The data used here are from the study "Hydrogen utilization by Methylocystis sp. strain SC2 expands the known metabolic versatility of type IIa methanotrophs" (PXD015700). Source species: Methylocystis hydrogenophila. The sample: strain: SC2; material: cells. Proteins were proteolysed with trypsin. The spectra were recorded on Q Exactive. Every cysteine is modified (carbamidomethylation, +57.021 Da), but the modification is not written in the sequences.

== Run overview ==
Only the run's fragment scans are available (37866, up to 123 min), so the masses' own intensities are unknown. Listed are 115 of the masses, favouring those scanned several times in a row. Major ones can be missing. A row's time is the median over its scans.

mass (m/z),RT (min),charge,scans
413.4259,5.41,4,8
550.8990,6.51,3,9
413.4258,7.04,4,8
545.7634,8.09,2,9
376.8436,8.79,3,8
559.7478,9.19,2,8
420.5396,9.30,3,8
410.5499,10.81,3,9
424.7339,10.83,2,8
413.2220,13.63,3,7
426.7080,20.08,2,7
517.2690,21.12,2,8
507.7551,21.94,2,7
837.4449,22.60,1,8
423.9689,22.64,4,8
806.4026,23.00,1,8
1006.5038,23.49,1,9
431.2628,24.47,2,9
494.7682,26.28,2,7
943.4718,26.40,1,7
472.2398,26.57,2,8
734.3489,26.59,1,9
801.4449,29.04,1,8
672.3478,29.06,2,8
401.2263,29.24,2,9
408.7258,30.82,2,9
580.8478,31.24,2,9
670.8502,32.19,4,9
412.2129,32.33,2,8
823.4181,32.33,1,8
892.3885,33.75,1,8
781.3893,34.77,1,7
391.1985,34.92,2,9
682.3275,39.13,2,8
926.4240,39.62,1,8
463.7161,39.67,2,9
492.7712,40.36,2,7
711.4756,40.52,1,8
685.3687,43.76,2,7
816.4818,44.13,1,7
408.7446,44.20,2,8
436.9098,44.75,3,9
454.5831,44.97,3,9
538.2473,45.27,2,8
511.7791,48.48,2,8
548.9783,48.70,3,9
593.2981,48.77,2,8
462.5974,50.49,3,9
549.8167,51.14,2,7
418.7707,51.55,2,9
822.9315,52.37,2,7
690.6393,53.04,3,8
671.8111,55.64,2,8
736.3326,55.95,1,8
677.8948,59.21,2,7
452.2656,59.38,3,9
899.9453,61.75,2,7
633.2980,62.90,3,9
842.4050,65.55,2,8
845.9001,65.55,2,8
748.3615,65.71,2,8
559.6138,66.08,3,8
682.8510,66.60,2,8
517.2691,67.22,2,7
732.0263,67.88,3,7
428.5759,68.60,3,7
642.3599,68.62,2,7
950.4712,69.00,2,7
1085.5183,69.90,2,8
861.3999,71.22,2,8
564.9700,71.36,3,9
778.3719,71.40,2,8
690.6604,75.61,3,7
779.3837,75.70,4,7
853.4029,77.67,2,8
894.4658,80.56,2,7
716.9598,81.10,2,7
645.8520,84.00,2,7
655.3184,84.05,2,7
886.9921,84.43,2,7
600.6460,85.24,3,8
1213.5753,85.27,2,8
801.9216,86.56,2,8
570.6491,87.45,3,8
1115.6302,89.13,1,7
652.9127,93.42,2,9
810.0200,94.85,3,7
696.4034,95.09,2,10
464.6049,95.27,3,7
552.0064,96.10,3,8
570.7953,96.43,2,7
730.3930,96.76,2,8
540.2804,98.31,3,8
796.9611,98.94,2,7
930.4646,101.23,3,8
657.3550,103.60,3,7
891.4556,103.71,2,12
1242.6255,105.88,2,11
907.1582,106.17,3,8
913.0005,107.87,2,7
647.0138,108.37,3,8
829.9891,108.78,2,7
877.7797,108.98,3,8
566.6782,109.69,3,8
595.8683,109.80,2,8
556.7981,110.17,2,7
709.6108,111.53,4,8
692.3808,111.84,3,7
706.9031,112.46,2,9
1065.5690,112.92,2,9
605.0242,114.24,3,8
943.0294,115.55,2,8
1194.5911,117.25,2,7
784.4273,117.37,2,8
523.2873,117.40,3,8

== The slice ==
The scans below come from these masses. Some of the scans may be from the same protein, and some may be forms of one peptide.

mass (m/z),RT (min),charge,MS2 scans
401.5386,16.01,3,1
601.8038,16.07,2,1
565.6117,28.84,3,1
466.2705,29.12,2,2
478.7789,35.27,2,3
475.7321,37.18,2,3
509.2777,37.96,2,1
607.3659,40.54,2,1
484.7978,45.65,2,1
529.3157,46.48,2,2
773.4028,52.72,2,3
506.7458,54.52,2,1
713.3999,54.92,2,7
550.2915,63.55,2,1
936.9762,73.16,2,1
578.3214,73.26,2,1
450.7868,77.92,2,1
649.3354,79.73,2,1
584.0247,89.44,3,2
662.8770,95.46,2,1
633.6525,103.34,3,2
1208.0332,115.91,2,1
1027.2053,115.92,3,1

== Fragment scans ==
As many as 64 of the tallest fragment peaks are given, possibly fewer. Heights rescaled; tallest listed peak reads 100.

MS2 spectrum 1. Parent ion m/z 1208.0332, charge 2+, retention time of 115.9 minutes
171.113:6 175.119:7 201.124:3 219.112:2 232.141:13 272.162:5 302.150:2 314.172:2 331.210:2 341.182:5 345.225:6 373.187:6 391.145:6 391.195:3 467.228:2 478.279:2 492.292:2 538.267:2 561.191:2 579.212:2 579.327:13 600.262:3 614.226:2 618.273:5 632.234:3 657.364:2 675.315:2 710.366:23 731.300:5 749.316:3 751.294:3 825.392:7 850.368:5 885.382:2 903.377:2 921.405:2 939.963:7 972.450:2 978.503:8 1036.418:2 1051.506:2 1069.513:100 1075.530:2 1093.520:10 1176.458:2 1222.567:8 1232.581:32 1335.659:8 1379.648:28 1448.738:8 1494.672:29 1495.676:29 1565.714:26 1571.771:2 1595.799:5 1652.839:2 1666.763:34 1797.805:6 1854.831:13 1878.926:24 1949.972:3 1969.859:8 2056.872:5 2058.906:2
Fragment ions: 175.119 is y1; 232.141 is y2; 345.225 is y3; 492.292 is y4; 579.327 is y5; 710.366 is y6; 825.392 is y7; 972.450 is y8; 1069.513 is y9; 1232.581 is y10; 1379.648 is y11; 1494.672 is y12; 1565.714 is y13; 1666.763 is y14; 1797.805 is y15; 1854.831 is y16; 1969.859 is y17; 2056.872 is y18; 171.113 is b2; 272.162 is b3; 618.273 is b7; 749.316 is b8; 850.368 is b9; 921.405 is b10; 1036.418 is b11; 1051.506 is y9-H2O; 341.182 is b4-H2O; 600.262 is b7-H2O; 731.300 is b8-H2O; 903.377 is b10-H2O; 201.124 is int(VT); 391.145 is int(TSSD); 1495.676 is y12 isotope
Suggested sequence: AVTSSDGMTADFYPFDMSFLGR [99%]

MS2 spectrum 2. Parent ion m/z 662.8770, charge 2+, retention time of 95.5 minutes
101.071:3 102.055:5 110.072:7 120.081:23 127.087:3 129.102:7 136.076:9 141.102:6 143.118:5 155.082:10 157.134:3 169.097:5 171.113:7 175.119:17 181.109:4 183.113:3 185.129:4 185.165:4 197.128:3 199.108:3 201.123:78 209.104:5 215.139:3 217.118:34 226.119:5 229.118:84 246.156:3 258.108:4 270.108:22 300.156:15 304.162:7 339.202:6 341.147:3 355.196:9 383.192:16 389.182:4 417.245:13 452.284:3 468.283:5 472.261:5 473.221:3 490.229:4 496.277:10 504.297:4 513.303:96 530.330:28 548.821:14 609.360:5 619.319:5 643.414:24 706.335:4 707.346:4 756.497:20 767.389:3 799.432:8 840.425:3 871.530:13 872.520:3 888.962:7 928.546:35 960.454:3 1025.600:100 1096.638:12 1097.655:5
Fragment ions: 175.119 is y1; 304.162 is y2; 417.245 is y3; 530.330 is y4; 643.414 is y5; 756.497 is y6; 871.530 is y7; 928.546 is y8; 1025.600 is y9; 513.303 is y9^2; 1096.638 is y10; 548.821 is y10^2; 229.118 is b2; 300.156 is b3; 504.297 is y9-H2O^2; 201.123 is a2; 127.087 is int(PG-CO); 141.102 is int(AP-CO); 155.082 is int(PG); 157.134 is int(LA-CO); 169.097 is int(AP); 185.129 is int(LA); 226.119 is int(APG); 270.108 is int(PGD); 339.202 is int(LAPG); 341.147 is int(APGD); 383.192 is int(PGDL); 496.277 is int(PGDLL); 609.360 is int(PGDLLL); 102.055 is immonium E
Suggested sequence: DLAPGDLLLIER [99%]

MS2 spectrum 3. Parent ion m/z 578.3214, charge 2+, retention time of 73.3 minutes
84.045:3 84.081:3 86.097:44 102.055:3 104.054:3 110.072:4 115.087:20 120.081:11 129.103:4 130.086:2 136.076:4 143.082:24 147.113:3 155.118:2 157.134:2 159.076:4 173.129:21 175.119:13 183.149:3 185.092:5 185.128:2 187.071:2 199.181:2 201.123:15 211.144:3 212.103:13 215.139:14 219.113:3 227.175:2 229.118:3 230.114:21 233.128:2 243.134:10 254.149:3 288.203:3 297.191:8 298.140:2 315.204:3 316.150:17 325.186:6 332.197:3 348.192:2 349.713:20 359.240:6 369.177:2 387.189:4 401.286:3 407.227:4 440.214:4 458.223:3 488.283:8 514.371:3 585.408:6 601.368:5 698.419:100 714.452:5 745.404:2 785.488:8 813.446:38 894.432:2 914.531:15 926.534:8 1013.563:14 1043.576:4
Fragment ions: 175.119 is y1; 288.203 is y2; 359.240 is y3; 488.283 is y4; 601.368 is y5; 698.419 is y6; 349.713 is y6^2; 813.446 is y7; 407.227 is y7^2; 926.534 is y8; 1013.563 is y9; 143.082 is b2; 230.114 is b3; 458.223 is b5; 212.103 is b3-H2O; 325.186 is b4-H2O; 440.214 is b5-H2O; 115.087 is a2; 157.134 is int(AL-CO); 159.076 is int(AS); 173.129 is int(SL-CO); 183.149 is int(PI-CO); 185.128 is int(AL); 201.123 is int(SL); 211.144 is int(PI); 215.139 is int(IE-CO); 229.118 is int(LD); 243.134 is int(IE); 298.140 is int(SLD-H2O); 316.150 is int(SLD); 387.189 is int(ASLD); 84.045 is immonium E-H2O; 86.097 is immonium L/I; 102.055 is immonium E
Suggested sequence: AASLDPIEALR [99%]

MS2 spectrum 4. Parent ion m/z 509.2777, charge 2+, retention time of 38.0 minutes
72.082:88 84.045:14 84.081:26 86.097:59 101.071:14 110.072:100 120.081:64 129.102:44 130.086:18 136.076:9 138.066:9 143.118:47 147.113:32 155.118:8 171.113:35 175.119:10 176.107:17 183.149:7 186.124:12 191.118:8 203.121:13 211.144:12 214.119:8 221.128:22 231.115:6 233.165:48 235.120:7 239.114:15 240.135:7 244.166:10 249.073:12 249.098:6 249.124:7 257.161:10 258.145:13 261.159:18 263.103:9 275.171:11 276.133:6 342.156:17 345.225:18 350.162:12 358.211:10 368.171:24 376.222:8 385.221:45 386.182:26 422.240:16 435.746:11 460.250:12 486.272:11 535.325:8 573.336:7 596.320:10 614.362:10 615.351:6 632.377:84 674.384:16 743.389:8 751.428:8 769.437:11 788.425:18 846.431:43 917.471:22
Fragment ions: 147.113 is y1; 275.171 is y2; 422.240 is y3; 535.325 is y4; 632.377 is y5; 769.437 is y6; 385.221 is y6^2; 435.746 is y7^2; 249.124 is b2; 386.182 is b3; 596.320 is b5; 743.389 is b6; 129.102 is y1-H2O; 130.086 is y1-NH3; 257.161 is y2-H2O; 258.145 is y2-NH3; 615.351 is y5-NH3; 231.115 is b2-H2O; 368.171 is b3-H2O; 221.128 is a2; 183.149 is int(PL-CO); 211.144 is int(PL); 233.165 is int(LF-CO); 235.120 is int(HP); 239.114 is int(TH); 261.159 is int(LF); 276.133 is int(FQ); 358.211 is int(PLF); 486.272 is int(PLFQ); 84.045 is immonium Q-NH3; 84.081 is immonium K-NH3; 86.097 is immonium L/I; 101.071 is immonium Q; 110.072 is immonium H; 120.081 is immonium F
Suggested sequence: FTHPLFQK [99%]

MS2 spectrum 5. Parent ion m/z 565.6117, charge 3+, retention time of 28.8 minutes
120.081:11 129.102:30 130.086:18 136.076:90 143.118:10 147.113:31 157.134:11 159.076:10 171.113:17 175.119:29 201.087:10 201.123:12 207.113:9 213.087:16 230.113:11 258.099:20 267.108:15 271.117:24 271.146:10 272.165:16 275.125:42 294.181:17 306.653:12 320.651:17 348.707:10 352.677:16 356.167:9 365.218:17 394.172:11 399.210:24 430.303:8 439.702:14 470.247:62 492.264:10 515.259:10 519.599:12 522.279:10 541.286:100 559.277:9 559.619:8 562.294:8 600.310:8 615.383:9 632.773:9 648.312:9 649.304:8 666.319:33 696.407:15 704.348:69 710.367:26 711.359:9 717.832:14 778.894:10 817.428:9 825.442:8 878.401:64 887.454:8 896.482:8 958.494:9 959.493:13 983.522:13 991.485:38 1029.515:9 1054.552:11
Fragment ions: 175.119 is y1; 399.210 is y3; 470.247 is y4; 541.286 is y5; 271.146 is y5^2; 704.348 is y6; 352.677 is y6^2; 817.428 is y7; 1029.515 is y9; 515.259 is y9^2; 666.319 is b6; 878.401 is b8; 439.702 is b8^2; 991.485 is b9; 648.312 is b6-H2O; 157.134 is a2; 159.076 is int(AS); 213.087 is int(PD); 230.113 is int(AAS); 136.076 is immonium Y
Suggested sequence: LAQHSEPDIYAASHR [99%]

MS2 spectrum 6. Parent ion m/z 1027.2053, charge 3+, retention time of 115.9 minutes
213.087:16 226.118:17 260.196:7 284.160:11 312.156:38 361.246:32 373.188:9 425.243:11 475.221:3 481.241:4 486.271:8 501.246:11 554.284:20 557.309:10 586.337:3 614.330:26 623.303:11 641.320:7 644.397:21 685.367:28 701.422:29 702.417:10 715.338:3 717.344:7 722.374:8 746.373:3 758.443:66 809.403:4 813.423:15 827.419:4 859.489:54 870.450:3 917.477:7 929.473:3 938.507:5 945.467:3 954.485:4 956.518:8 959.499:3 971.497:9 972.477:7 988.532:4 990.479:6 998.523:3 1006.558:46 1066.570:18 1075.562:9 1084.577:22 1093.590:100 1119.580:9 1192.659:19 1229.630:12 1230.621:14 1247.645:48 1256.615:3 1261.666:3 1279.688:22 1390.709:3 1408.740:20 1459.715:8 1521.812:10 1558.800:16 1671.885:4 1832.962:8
Fragment ions: 260.196 is y2; 361.246 is y3; 644.397 is y6; 701.422 is y7; 758.443 is y8; 859.489 is y9; 1006.558 is y10; 1093.590 is y11; 1192.659 is y12; 1279.688 is y13; 1408.740 is y14; 1521.812 is y15; 1832.962 is y18; 998.523 is y19^2; 226.118 is b3; 501.246 is b5; 614.330 is b6; 685.367 is b7; 813.423 is b8; 870.450 is b9; 971.497 is b10; 1084.577 is b11; 1247.645 is b12; 1459.715 is b14; 1558.800 is b15; 1671.885 is b16; 1261.666 is y13-H2O; 1390.709 is y14-H2O; 1066.570 is b11-H2O; 1229.630 is b12-H2O; 1230.621 is b12-NH3; 586.337 is a6; 213.087 is int(PD); 284.160 is int(PSV); 312.156 is int(PDV); 373.188 is int(PQF); 425.243 is int(PDVI); 475.221 is int(YPDV); 486.271 is int(PQFL); 554.284 is int(PDVIE); 557.309 is int(PQFLA)
Suggested sequence: GAPQFLAQGTLYPDVIESVSFTGGPSVTIK [98%]

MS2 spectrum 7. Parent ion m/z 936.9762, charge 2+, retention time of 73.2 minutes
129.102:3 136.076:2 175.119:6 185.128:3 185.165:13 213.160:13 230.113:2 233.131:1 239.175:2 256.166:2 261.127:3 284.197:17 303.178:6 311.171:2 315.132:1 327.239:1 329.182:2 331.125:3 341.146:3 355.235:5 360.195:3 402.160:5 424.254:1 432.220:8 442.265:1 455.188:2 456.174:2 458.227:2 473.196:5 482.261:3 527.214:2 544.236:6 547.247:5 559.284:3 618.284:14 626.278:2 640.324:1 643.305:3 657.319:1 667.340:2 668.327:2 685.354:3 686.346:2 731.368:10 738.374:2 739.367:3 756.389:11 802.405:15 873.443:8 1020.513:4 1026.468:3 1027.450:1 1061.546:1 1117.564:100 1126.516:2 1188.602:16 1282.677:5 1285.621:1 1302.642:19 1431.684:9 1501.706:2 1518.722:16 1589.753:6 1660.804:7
Fragment ions: 175.119 is y1; 1020.513 is y9; 1117.564 is y10; 559.284 is y10^2; 1188.602 is y11; 1302.642 is y12; 1431.684 is y13; 1518.722 is y14; 1589.753 is y15; 1660.804 is y16; 213.160 is b2; 284.197 is b3; 355.235 is b4; 442.265 is b5; 685.354 is b7; 756.389 is b8; 1285.621 is y12-NH3; 643.305 is y12-NH3^2; 1501.706 is y14-NH3; 424.254 is b5-H2O; 667.340 is b7-H2O; 668.327 is b7-NH3; 738.374 is b8-H2O; 739.367 is b8-NH3; 185.165 is a2; 327.239 is a4; 185.128 is int(IA); 230.113 is int(AAS); 256.166 is int(IAA); 315.132 is int(ENA); 331.125 is int(SEN); 402.160 is int(ASEN)
Suggested sequence: VIAASENAPM(ox)AAIADEKR [99%]

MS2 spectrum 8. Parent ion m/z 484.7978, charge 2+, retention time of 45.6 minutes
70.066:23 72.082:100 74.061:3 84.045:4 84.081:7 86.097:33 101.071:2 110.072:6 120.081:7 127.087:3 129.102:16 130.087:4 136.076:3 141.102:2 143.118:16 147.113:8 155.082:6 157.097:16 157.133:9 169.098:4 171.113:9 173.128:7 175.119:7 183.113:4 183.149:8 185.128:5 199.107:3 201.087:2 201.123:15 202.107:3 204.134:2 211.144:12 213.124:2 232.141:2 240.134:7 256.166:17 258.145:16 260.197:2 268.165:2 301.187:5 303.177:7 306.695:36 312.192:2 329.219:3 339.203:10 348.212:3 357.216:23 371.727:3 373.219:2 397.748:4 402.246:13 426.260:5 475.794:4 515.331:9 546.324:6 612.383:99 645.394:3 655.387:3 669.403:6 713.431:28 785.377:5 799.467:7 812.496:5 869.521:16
Fragment ions: 175.119 is y1; 402.246 is y3; 515.331 is y4; 612.383 is y5; 306.695 is y5^2; 713.431 is y6; 812.496 is y7; 869.521 is y8; 157.097 is b2; 256.166 is b3; 357.216 is b4; 348.212 is y6-H2O^2; 397.748 is y7-H2O^2; 426.260 is y8-H2O^2; 339.203 is b4-H2O; 129.102 is a2; 329.219 is a4; 475.794 is prec-H2O^2; 171.113 is int(TP-CO); 173.128 is int(VT-CO); 183.113 is int(VT-H2O); 183.149 is int(PL-CO); 199.107 is int(TP); 201.123 is int(VT); 211.144 is int(PL); 240.134 is int(GVT-H2O); 258.145 is int(GVT); 312.192 is int(TPL); 70.066 is immonium P; 72.082 is immonium V; 74.061 is immonium T; 86.097 is immonium L/I
Suggested sequence: VGVTPLNLR [99%]

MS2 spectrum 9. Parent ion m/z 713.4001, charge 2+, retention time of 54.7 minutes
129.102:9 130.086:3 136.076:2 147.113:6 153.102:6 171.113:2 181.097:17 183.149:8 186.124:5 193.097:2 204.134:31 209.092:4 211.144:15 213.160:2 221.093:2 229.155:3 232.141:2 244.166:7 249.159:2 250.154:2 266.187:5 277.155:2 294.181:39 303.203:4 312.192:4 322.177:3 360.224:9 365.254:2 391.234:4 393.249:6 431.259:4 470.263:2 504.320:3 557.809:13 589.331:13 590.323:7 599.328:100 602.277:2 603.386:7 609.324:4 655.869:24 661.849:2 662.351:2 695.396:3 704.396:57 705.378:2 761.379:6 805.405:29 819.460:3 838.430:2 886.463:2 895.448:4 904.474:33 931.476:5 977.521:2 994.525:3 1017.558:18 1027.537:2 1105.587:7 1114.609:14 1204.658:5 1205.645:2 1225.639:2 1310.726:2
Fragment ions: -
Suggested sequence: no confident match

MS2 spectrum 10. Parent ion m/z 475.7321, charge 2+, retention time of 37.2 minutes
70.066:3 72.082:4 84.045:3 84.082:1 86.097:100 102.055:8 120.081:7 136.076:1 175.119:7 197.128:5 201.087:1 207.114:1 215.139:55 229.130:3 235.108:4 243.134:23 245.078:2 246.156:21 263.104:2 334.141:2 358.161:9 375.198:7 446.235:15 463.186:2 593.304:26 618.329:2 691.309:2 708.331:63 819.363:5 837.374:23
Fragment ions: -
Suggested sequence: no reliable match

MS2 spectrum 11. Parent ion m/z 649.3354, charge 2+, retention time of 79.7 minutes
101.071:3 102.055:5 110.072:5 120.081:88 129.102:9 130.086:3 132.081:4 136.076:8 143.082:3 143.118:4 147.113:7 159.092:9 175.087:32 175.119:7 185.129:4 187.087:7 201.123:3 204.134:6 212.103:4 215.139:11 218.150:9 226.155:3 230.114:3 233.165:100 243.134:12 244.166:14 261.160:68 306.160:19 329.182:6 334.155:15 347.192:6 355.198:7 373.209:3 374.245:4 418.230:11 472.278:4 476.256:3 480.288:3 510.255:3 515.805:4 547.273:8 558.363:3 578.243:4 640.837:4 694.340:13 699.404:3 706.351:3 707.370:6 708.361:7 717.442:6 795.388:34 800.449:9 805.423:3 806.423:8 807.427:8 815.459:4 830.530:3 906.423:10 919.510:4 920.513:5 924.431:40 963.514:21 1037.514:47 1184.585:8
Fragment ions: 147.113 is y1; 218.150 is y2; 347.192 is y3; 418.230 is y4; 547.273 is y5; 694.340 is y6; 795.388 is y7; 924.431 is y8; 1037.514 is y9; 1184.585 is y10; 261.160 is b2; 374.245 is b3; 129.102 is y1-H2O; 130.086 is y1-NH3; 201.123 is y2-NH3; 329.182 is y3-H2O; 906.423 is y8-H2O; 510.255 is y9-H2O^2; 233.165 is a2; 215.139 is int(IE-CO); 243.134 is int(IE); 102.055 is immonium E; 120.081 is immonium F
Suggested sequence: LFIETFEAEAK [99%]

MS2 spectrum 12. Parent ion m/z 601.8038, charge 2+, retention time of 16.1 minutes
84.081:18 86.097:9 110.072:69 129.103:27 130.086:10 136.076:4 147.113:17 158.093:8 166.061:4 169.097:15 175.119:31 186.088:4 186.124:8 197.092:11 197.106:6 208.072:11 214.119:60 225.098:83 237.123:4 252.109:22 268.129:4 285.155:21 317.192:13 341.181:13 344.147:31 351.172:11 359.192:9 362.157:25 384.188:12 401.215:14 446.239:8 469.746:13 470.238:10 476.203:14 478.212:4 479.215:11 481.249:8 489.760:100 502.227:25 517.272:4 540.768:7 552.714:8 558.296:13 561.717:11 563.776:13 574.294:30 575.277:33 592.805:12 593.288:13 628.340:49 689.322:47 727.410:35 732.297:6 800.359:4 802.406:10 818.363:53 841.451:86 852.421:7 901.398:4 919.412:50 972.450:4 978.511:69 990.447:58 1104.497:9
Fragment ions: 175.119 is y1; 401.215 is y3; 628.340 is y6; 727.410 is y7; 841.451 is y8; 978.511 is y9; 489.760 is y9^2; 558.296 is y10^2; 225.098 is b2; 362.157 is b3; 476.203 is b4; 802.406 is b8; 158.093 is y1-NH3; 384.188 is y3-NH3; 481.249 is y9-NH3^2; 344.147 is b3-H2O; 197.106 is a2; 592.805 is prec-H2O^2; 593.288 is prec-NH3^2; 186.124 is int(NV-CO); 214.119 is int(NV); 252.109 is int(HN); 86.097 is immonium L/I; 110.072 is immonium H
Suggested sequence: SHHNVGGLPER [99%]

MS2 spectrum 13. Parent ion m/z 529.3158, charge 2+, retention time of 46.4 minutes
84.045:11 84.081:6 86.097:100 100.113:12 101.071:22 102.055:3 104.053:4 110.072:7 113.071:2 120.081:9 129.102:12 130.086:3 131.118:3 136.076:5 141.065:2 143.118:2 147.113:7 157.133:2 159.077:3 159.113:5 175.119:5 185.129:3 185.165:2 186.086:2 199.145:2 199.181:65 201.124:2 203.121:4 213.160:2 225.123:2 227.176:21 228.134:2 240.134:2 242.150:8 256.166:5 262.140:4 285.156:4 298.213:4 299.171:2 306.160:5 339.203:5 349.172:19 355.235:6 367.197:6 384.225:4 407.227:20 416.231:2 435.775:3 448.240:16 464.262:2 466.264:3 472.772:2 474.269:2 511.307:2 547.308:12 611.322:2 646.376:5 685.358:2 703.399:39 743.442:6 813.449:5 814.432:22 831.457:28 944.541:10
Fragment ions: 147.113 is y1; 262.140 is y2; 349.172 is y3; 448.240 is y4; 547.308 is y5; 646.376 is y6; 703.399 is y7; 831.457 is y8; 416.231 is y8^2; 944.541 is y9; 472.772 is y9^2; 227.176 is b2; 355.235 is b3; 129.102 is y1-H2O; 130.086 is y1-NH3; 813.449 is y8-H2O; 814.432 is y8-NH3; 407.227 is y8-H2O^2; 464.262 is y9-NH3^2; 199.181 is a2; 186.086 is int(QG); 199.145 is int(VV); 242.150 is int(LQ); 256.166 is int(GVV); 285.156 is int(QGV); 298.213 is int(VVV); 299.171 is int(LQG); 384.225 is int(QGVV); 84.045 is immonium Q-NH3; 84.081 is immonium K-NH3; 86.097 is immonium L/I; 101.071 is immonium Q
Suggested sequence: ILQGVVVSDK [99%]

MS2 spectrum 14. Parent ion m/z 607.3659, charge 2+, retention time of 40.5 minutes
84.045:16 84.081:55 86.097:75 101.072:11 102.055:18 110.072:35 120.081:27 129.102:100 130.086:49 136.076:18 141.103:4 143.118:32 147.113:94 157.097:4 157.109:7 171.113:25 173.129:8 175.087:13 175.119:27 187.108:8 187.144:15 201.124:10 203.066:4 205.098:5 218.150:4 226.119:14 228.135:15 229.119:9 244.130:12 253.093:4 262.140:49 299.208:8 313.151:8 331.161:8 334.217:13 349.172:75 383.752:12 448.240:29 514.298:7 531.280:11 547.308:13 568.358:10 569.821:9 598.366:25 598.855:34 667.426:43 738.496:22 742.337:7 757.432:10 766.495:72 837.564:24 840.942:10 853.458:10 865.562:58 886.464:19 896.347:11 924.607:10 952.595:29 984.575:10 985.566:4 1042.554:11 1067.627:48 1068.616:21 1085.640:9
Compared with scan 13, the neutral mass is about 156.10 Da heavier. Shared peaks include scan 13's y1, y2, y3, y4 and y5.
Fragment ions: 147.113 is y1; 262.140 is y2; 349.172 is y3; 448.240 is y4; 547.308 is y5; 568.358 is b5; 667.426 is b6; 334.217 is b6^2; 766.495 is b7; 383.752 is b7^2; 865.562 is b8; 952.595 is b9; 1067.627 is b10; 129.102 is y1-H2O; 130.086 is y1-NH3; 244.130 is y2-H2O; 331.161 is y3-H2O; 738.496 is a7; 837.564 is a8; 598.366 is prec-H2O^2; 598.855 is prec-NH3^2; 157.097 is int(GV); 187.108 is int(VS); 203.066 is int(SD); 84.045 is immonium Q-NH3; 84.081 is immonium K-NH3; 86.097 is immonium L/I; 101.072 is immonium Q
Suggested sequence: RILQGVVVSDK [99%]

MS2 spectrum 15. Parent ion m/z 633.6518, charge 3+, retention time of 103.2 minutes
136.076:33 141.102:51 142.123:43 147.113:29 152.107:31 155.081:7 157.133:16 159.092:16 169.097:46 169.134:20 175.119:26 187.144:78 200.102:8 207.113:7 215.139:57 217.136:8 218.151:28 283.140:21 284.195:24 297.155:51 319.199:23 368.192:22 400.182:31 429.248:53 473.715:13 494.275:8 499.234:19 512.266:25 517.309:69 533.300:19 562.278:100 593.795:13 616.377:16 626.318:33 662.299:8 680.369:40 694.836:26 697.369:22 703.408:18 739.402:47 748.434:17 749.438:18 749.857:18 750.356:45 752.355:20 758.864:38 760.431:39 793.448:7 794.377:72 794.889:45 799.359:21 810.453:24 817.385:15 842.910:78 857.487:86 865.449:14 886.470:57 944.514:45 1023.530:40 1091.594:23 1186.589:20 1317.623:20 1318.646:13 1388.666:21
Fragment ions: 147.113 is y1; 218.151 is y2; 319.199 is y3; 626.318 is y6; 739.402 is y7; 886.470 is y8; 1023.530 is y9; 512.266 is y9^2; 1186.589 is y10; 593.795 is y10^2; 1317.623 is y11; 1388.666 is y12; 694.836 is y12^2; 758.864 is y13^2; 794.377 is y14^2; 842.910 is y15^2; 562.278 is y15^3; 215.139 is b2; 749.857 is y13-H2O^2; 750.356 is y13-NH3^2; 187.144 is a2; 284.195 is a3; 141.102 is int(PA-CO); 169.097 is int(PA); 200.102 is int(AQ); 297.155 is int(PAQ); 368.192 is int(PAQA); 499.234 is int(PAQAM); 662.299 is int(PAQAMY); 136.076 is immonium Y
Suggested sequence: LTPAQAMYHFLSGYTAK [99%]

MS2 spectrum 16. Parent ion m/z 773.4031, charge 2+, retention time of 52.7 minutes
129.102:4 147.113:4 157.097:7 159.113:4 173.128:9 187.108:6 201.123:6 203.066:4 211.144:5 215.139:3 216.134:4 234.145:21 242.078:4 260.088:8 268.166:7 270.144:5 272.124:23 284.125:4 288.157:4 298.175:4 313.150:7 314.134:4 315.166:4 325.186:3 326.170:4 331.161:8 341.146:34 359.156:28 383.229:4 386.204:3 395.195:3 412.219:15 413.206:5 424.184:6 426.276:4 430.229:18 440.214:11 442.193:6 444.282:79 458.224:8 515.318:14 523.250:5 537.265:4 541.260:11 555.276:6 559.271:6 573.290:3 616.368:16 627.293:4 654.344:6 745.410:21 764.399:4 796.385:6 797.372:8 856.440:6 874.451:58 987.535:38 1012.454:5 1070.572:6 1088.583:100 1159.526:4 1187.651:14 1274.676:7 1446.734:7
Fragment ions: 147.113 is y1; 234.145 is y2; 444.282 is y4; 515.318 is y5; 616.368 is y6; 745.410 is y7; 874.451 is y8; 987.535 is y9; 1088.583 is y10; 1187.651 is y11; 1274.676 is y12; 1446.734 is y14; 157.097 is b2; 272.124 is b3; 359.156 is b4; 458.224 is b5; 559.271 is b6; 216.134 is y2-H2O; 856.440 is y8-H2O; 1070.572 is y10-H2O; 341.146 is b4-H2O; 440.214 is b5-H2O; 541.260 is b6-H2O; 654.344 is b7-H2O; 129.102 is a2; 331.161 is a4; 430.229 is a5; 764.399 is prec-H2O^2; 159.113 is int(SV-CO); 173.128 is int(VT-CO); 187.108 is int(SV); 201.123 is int(VT); 203.066 is int(DS); 211.144 is int(PI); 215.139 is int(TI); 242.078 is int(GDS-H2O); 260.088 is int(GDS); 270.144 is int(TAP); 288.157 is int(SVT); 298.175 is int(PIS); 383.229 is int(TAPI)
Suggested sequence: VGDSVTIEETAPISK [99%]

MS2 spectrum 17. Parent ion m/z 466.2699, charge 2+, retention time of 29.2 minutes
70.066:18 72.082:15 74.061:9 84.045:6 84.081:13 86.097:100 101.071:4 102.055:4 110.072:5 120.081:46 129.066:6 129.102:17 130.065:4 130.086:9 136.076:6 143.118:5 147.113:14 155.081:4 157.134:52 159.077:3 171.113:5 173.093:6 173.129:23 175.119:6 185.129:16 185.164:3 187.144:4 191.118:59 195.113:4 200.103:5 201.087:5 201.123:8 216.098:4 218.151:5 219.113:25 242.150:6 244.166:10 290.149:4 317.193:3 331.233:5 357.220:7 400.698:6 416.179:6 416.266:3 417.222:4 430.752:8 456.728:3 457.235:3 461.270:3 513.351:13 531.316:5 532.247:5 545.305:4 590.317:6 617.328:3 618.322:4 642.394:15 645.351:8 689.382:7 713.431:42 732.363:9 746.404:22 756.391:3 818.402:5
Fragment ions: 147.113 is y1; 244.166 is y2; 513.351 is y4; 642.394 is y5; 713.431 is y6; 357.220 is y6^2; 430.752 is y7^2; 219.113 is b2; 290.149 is b3; 129.102 is y1-H2O; 130.086 is y1-NH3; 191.118 is a2; 173.093 is int(AE-CO); 201.087 is int(AE); 70.066 is immonium P; 84.045 is immonium E-H2O; 84.081 is immonium K-NH3; 86.097 is immonium L/I; 102.055 is immonium E; 120.081 is immonium F
Suggested sequence: AFAEIRPK [99%]

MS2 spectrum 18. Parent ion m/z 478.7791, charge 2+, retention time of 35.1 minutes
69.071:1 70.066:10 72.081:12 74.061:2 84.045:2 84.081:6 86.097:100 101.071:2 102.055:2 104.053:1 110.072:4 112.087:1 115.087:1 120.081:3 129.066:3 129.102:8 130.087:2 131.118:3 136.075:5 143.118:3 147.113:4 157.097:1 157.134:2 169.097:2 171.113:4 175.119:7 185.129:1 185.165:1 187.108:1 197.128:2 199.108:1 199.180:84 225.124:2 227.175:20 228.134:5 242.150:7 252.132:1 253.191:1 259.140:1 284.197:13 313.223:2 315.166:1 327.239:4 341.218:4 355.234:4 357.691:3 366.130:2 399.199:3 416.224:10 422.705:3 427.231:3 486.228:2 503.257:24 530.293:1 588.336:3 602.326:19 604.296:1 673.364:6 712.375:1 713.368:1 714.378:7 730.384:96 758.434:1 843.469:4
Fragment ions: 175.119 is y1; 416.224 is y4; 503.257 is y5; 252.132 is y5^2; 602.326 is y6; 673.364 is y7; 730.384 is y8; 843.469 is y9; 227.175 is b2; 284.197 is b3; 355.234 is b4; 399.199 is y4-NH3; 486.228 is y5-NH3; 712.375 is y8-H2O; 199.180 is a2; 327.239 is a4; 101.071 is int(GA-CO); 129.066 is int(GA); 143.118 is int(IG-CO); 169.097 is int(VS-H2O); 171.113 is int(IG); 187.108 is int(VS); 228.134 is int(GAV); 242.150 is int(IGA); 315.166 is int(GAVS); 341.218 is int(IGAV); 70.066 is immonium P; 72.081 is immonium V; 86.097 is immonium L/I; 112.087 is immonium R-NH3
Suggested sequence: LIGAVSPSGR [99%]

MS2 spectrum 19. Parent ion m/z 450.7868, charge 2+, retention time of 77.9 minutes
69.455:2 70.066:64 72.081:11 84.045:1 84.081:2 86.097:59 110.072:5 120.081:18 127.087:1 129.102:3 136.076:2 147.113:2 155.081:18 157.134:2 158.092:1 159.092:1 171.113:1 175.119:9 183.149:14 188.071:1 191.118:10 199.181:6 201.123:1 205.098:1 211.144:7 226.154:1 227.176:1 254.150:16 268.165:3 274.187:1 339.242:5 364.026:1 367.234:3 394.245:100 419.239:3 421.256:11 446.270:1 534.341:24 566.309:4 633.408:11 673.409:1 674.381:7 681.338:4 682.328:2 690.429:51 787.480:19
Fragment ions: 175.119 is y1; 274.187 is y2; 421.256 is y3; 534.341 is y4; 633.408 is y5; 690.429 is y6; 787.480 is y7; 394.245 is y7^2; 211.144 is b2; 268.165 is b3; 367.234 is b4; 158.092 is y1-NH3; 673.409 is y6-NH3; 183.149 is a2; 339.242 is a4; 127.087 is int(PG-CO); 155.081 is int(PG); 254.150 is int(PGV); 70.066 is immonium P; 72.081 is immonium V; 86.097 is immonium L/I; 120.081 is immonium F
Suggested sequence: LPGVLFVR [99%]

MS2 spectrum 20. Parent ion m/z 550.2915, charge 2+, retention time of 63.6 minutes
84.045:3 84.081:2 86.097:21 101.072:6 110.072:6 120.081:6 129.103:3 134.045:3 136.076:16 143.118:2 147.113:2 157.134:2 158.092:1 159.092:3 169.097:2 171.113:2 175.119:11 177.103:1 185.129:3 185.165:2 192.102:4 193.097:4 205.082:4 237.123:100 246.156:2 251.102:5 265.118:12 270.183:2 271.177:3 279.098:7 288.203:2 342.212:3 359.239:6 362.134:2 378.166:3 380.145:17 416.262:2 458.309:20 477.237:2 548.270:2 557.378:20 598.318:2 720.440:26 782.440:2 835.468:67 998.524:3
Fragment ions: 175.119 is y1; 288.203 is y2; 359.239 is y3; 458.309 is y4; 557.378 is y5; 720.440 is y6; 835.468 is y7; 998.524 is y8; 265.118 is b2; 380.145 is b3; 158.092 is y1-NH3; 271.177 is y2-NH3; 342.212 is y3-NH3; 362.134 is b3-H2O; 237.123 is a2; 143.118 is int(VA-CO); 157.134 is int(AL-CO); 171.113 is int(VA); 185.129 is int(AL); 251.102 is int(YD-CO); 270.183 is int(VVA); 279.098 is int(YD); 378.166 is int(DYV); 477.237 is int(DYVV); 86.097 is immonium L/I; 136.076 is immonium Y
Suggested sequence: TYDYVVALR [99%]

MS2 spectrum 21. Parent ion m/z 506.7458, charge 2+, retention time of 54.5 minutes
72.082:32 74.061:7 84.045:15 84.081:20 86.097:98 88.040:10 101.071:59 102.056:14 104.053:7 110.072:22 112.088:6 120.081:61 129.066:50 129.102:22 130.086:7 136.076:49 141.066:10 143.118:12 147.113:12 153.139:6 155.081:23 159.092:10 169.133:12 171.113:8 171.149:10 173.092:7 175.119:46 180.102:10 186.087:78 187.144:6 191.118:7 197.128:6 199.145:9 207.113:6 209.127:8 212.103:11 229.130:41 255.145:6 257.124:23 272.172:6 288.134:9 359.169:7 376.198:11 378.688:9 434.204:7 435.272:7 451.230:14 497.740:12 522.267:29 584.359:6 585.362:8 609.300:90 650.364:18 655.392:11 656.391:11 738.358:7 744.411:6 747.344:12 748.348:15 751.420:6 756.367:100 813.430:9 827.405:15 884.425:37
Fragment ions: 175.119 is y1; 451.230 is y3; 522.267 is y4; 609.300 is y5; 756.367 is y6; 378.688 is y6^2; 827.405 is y7; 884.425 is y8; 129.066 is b2; 186.087 is b3; 257.124 is b4; 434.204 is y3-NH3; 738.358 is y6-H2O; 101.071 is a2; 229.130 is a4; 497.740 is prec-H2O^2; 84.045 is immonium E-H2O; 102.056 is immonium E; 112.088 is immonium R-NH3; 120.081 is immonium F
Suggested sequence: GAGAFSAFER [99%]

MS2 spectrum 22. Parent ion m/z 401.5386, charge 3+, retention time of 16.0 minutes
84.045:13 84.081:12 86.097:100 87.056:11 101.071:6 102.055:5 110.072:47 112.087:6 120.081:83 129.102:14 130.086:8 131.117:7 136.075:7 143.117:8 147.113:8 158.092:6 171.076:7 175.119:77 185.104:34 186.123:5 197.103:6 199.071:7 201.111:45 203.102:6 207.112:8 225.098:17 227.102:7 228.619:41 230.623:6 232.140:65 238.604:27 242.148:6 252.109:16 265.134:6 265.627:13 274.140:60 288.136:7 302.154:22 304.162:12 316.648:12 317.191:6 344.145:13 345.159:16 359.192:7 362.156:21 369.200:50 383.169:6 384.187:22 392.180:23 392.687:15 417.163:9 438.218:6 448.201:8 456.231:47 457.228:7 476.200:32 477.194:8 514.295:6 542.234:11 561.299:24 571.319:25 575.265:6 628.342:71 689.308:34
Same neutral mass as scan 12, at another charge and at about the same time. The peaks in common include scan 12's b2, b3, b4, y1 and y6.
Fragment ions: 175.119 is y1; 304.162 is y2; 201.111 is y3^2; 514.295 is y4; 571.319 is y5; 628.342 is y6; 225.098 is b2; 362.156 is b3; 476.200 is b4; 238.604 is b4^2; 575.265 is b5; 288.136 is b5^2; 316.648 is b6^2; 689.308 is b7; 345.159 is b7^2; 158.092 is y1-NH3; 384.187 is y3-NH3; 344.145 is b3-H2O; 197.103 is a2; 227.102 is int(PE); 252.109 is int(HN); 84.045 is immonium E-H2O; 86.097 is immonium L/I; 87.056 is immonium N; 102.055 is immonium E; 110.072 is immonium H; 112.087 is immonium R-NH3
Suggested sequence: SHHNVGGLPER [99%]

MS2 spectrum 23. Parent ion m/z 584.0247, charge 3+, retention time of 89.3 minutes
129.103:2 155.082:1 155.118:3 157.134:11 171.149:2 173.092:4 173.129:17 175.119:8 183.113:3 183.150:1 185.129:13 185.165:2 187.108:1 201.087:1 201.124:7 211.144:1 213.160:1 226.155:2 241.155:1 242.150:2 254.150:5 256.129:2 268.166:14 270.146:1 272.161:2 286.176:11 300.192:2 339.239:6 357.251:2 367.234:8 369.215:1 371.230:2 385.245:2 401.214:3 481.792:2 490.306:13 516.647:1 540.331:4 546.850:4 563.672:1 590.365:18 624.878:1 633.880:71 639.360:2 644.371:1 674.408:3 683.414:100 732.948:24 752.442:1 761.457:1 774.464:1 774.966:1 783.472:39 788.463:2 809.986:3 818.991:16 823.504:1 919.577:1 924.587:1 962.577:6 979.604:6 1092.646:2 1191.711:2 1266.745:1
Fragment ions: 175.119 is y1; 401.214 is y3; 979.604 is y8; 490.306 is y8^2; 546.850 is y9^2; 590.365 is y10^2; 1266.745 is y11; 633.880 is y11^2; 683.414 is y12^2; 732.948 is y13^2; 783.472 is y14^2; 818.991 is y15^2; 185.129 is b2; 286.176 is b3; 385.245 is b4; 639.360 is y5-NH3; 752.442 is y6-NH3; 962.577 is y8-NH3; 481.792 is y8-NH3^2; 624.878 is y11-H2O^2; 674.408 is y12-H2O^2; 774.464 is y14-H2O^2; 774.966 is y14-NH3^2; 809.986 is y15-H2O^2; 268.166 is b3-H2O; 367.234 is b4-H2O; 157.134 is a2; 357.251 is a4; 155.082 is int(AT-H2O); 173.092 is int(AT); 173.129 is int(TV-CO); 183.113 is int(TV-H2O); 183.150 is int(LP-CO); 185.165 is int(LV-CO); 187.108 is int(VS); 201.124 is int(TV); 211.144 is int(LP); 213.160 is int(LV); 254.150 is int(ATV-H2O); 272.161 is int(ATV); 300.192 is int(TVV); 371.230 is int(ATVV)
Suggested sequence: IATVVSSLPLLVRPER [99%]

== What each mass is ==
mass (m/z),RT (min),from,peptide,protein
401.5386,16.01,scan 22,SHHNVGGLPER,guaA
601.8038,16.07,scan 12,SHHNVGGLPER,guaA
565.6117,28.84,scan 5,LAQHSEPDIYAASHR,pckA
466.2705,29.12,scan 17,AFAEIRPK,guaA
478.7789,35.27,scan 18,LIGAVSPSGR,Phospholipid methyltransferase (A0A3G8M0E4)
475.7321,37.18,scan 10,no label,-
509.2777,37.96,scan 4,FTHPLFQK,rpsQ
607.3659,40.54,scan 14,RILQGVVVSDK,rpsQ
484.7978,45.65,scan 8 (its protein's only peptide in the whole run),VGVTPLNLR,Uncharacterized protein (A0A9W6LUK9) (rests on one peptide)
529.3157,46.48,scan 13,ILQGVVVSDK,rpsQ
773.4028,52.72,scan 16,VGDSVTIEETAPISK,rpsQ
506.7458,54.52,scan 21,GAGAFSAFER,Lipoprotein-releasing ABC transporter permease subunit (A0ABX6EGR1)
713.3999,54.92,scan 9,no label,-
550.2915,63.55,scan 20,TYDYVVALR,guaA
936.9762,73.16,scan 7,VIAASENAPM(ox)AAIADEKR,a variant or close relative of guaA
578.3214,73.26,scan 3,AASLDPIEALR,Lipoprotein-releasing ABC transporter permease subunit (A0ABX6EGR1)
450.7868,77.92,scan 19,LPGVLFVR,Cation-transporting P-type ATPase (A0A3G8M9E1)
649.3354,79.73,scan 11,LFIETFEAEAK,guaA
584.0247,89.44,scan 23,IATVVSSLPLLVRPER,Phospholipid methyltransferase (A0A3G8M0E4)
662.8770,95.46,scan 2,DLAPGDLLLIER,Cation-transporting P-type ATPase (A0A3G8M9E1)
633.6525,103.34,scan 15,LTPAQAMYHFLSGYTAK,pckA
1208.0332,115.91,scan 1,AVTSSDGMTADFYPFDMSFLGR,guaA
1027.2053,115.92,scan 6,GAPQFLAQGTLYPDVIESVSFTGGPSVTIK,guaA

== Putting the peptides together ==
- Scans 1, 6, 7, 11, 12, 17, 20 and 22: 7 peptides of GMP synthase [glutamine-hydrolyzing] (guaA, A0ABX6ECS8, Methylocystis rosea) or of its close relatives.
- Scans 2 and 19: 2 peptides of Cation-transporting P-type ATPase (EHO51_12475, A0A3G8M9E1, Methylocystis rosea). These scans cover residues 63-70 and 247-258 of its 1009 residues.
- Scans 3 and 21: 2 peptides of Lipoprotein-releasing ABC transporter permease subunit (F7D13_03385, A0ABX6EGR1, Methylocystis rosea). These scans cover residues 10-19 and 414-424 of its 426 residues.
- Scans 4, 13, 14 and 16: 4 peptides of Small ribosomal subunit protein uS17 (rpsQ, A0A3G8M8H5, Methylocystis rosea). These scans cover residues 4-14, 27-34 and 53-67 of its 80 residues.
- Scans 5 and 15: 2 peptides of Phosphoenolpyruvate carboxykinase (ATP) (pckA, A0A3G8M7U6, Methylocystis rosea). These scans cover residues 279-293 and 362-378 of its 533 residues.
- Scans 18 and 23: 2 peptides of Phospholipid methyltransferase (EHO51_00845, A0A3G8M0E4, Methylocystis rosea). These scans cover residues 26-35 and 119-134 of its 210 residues.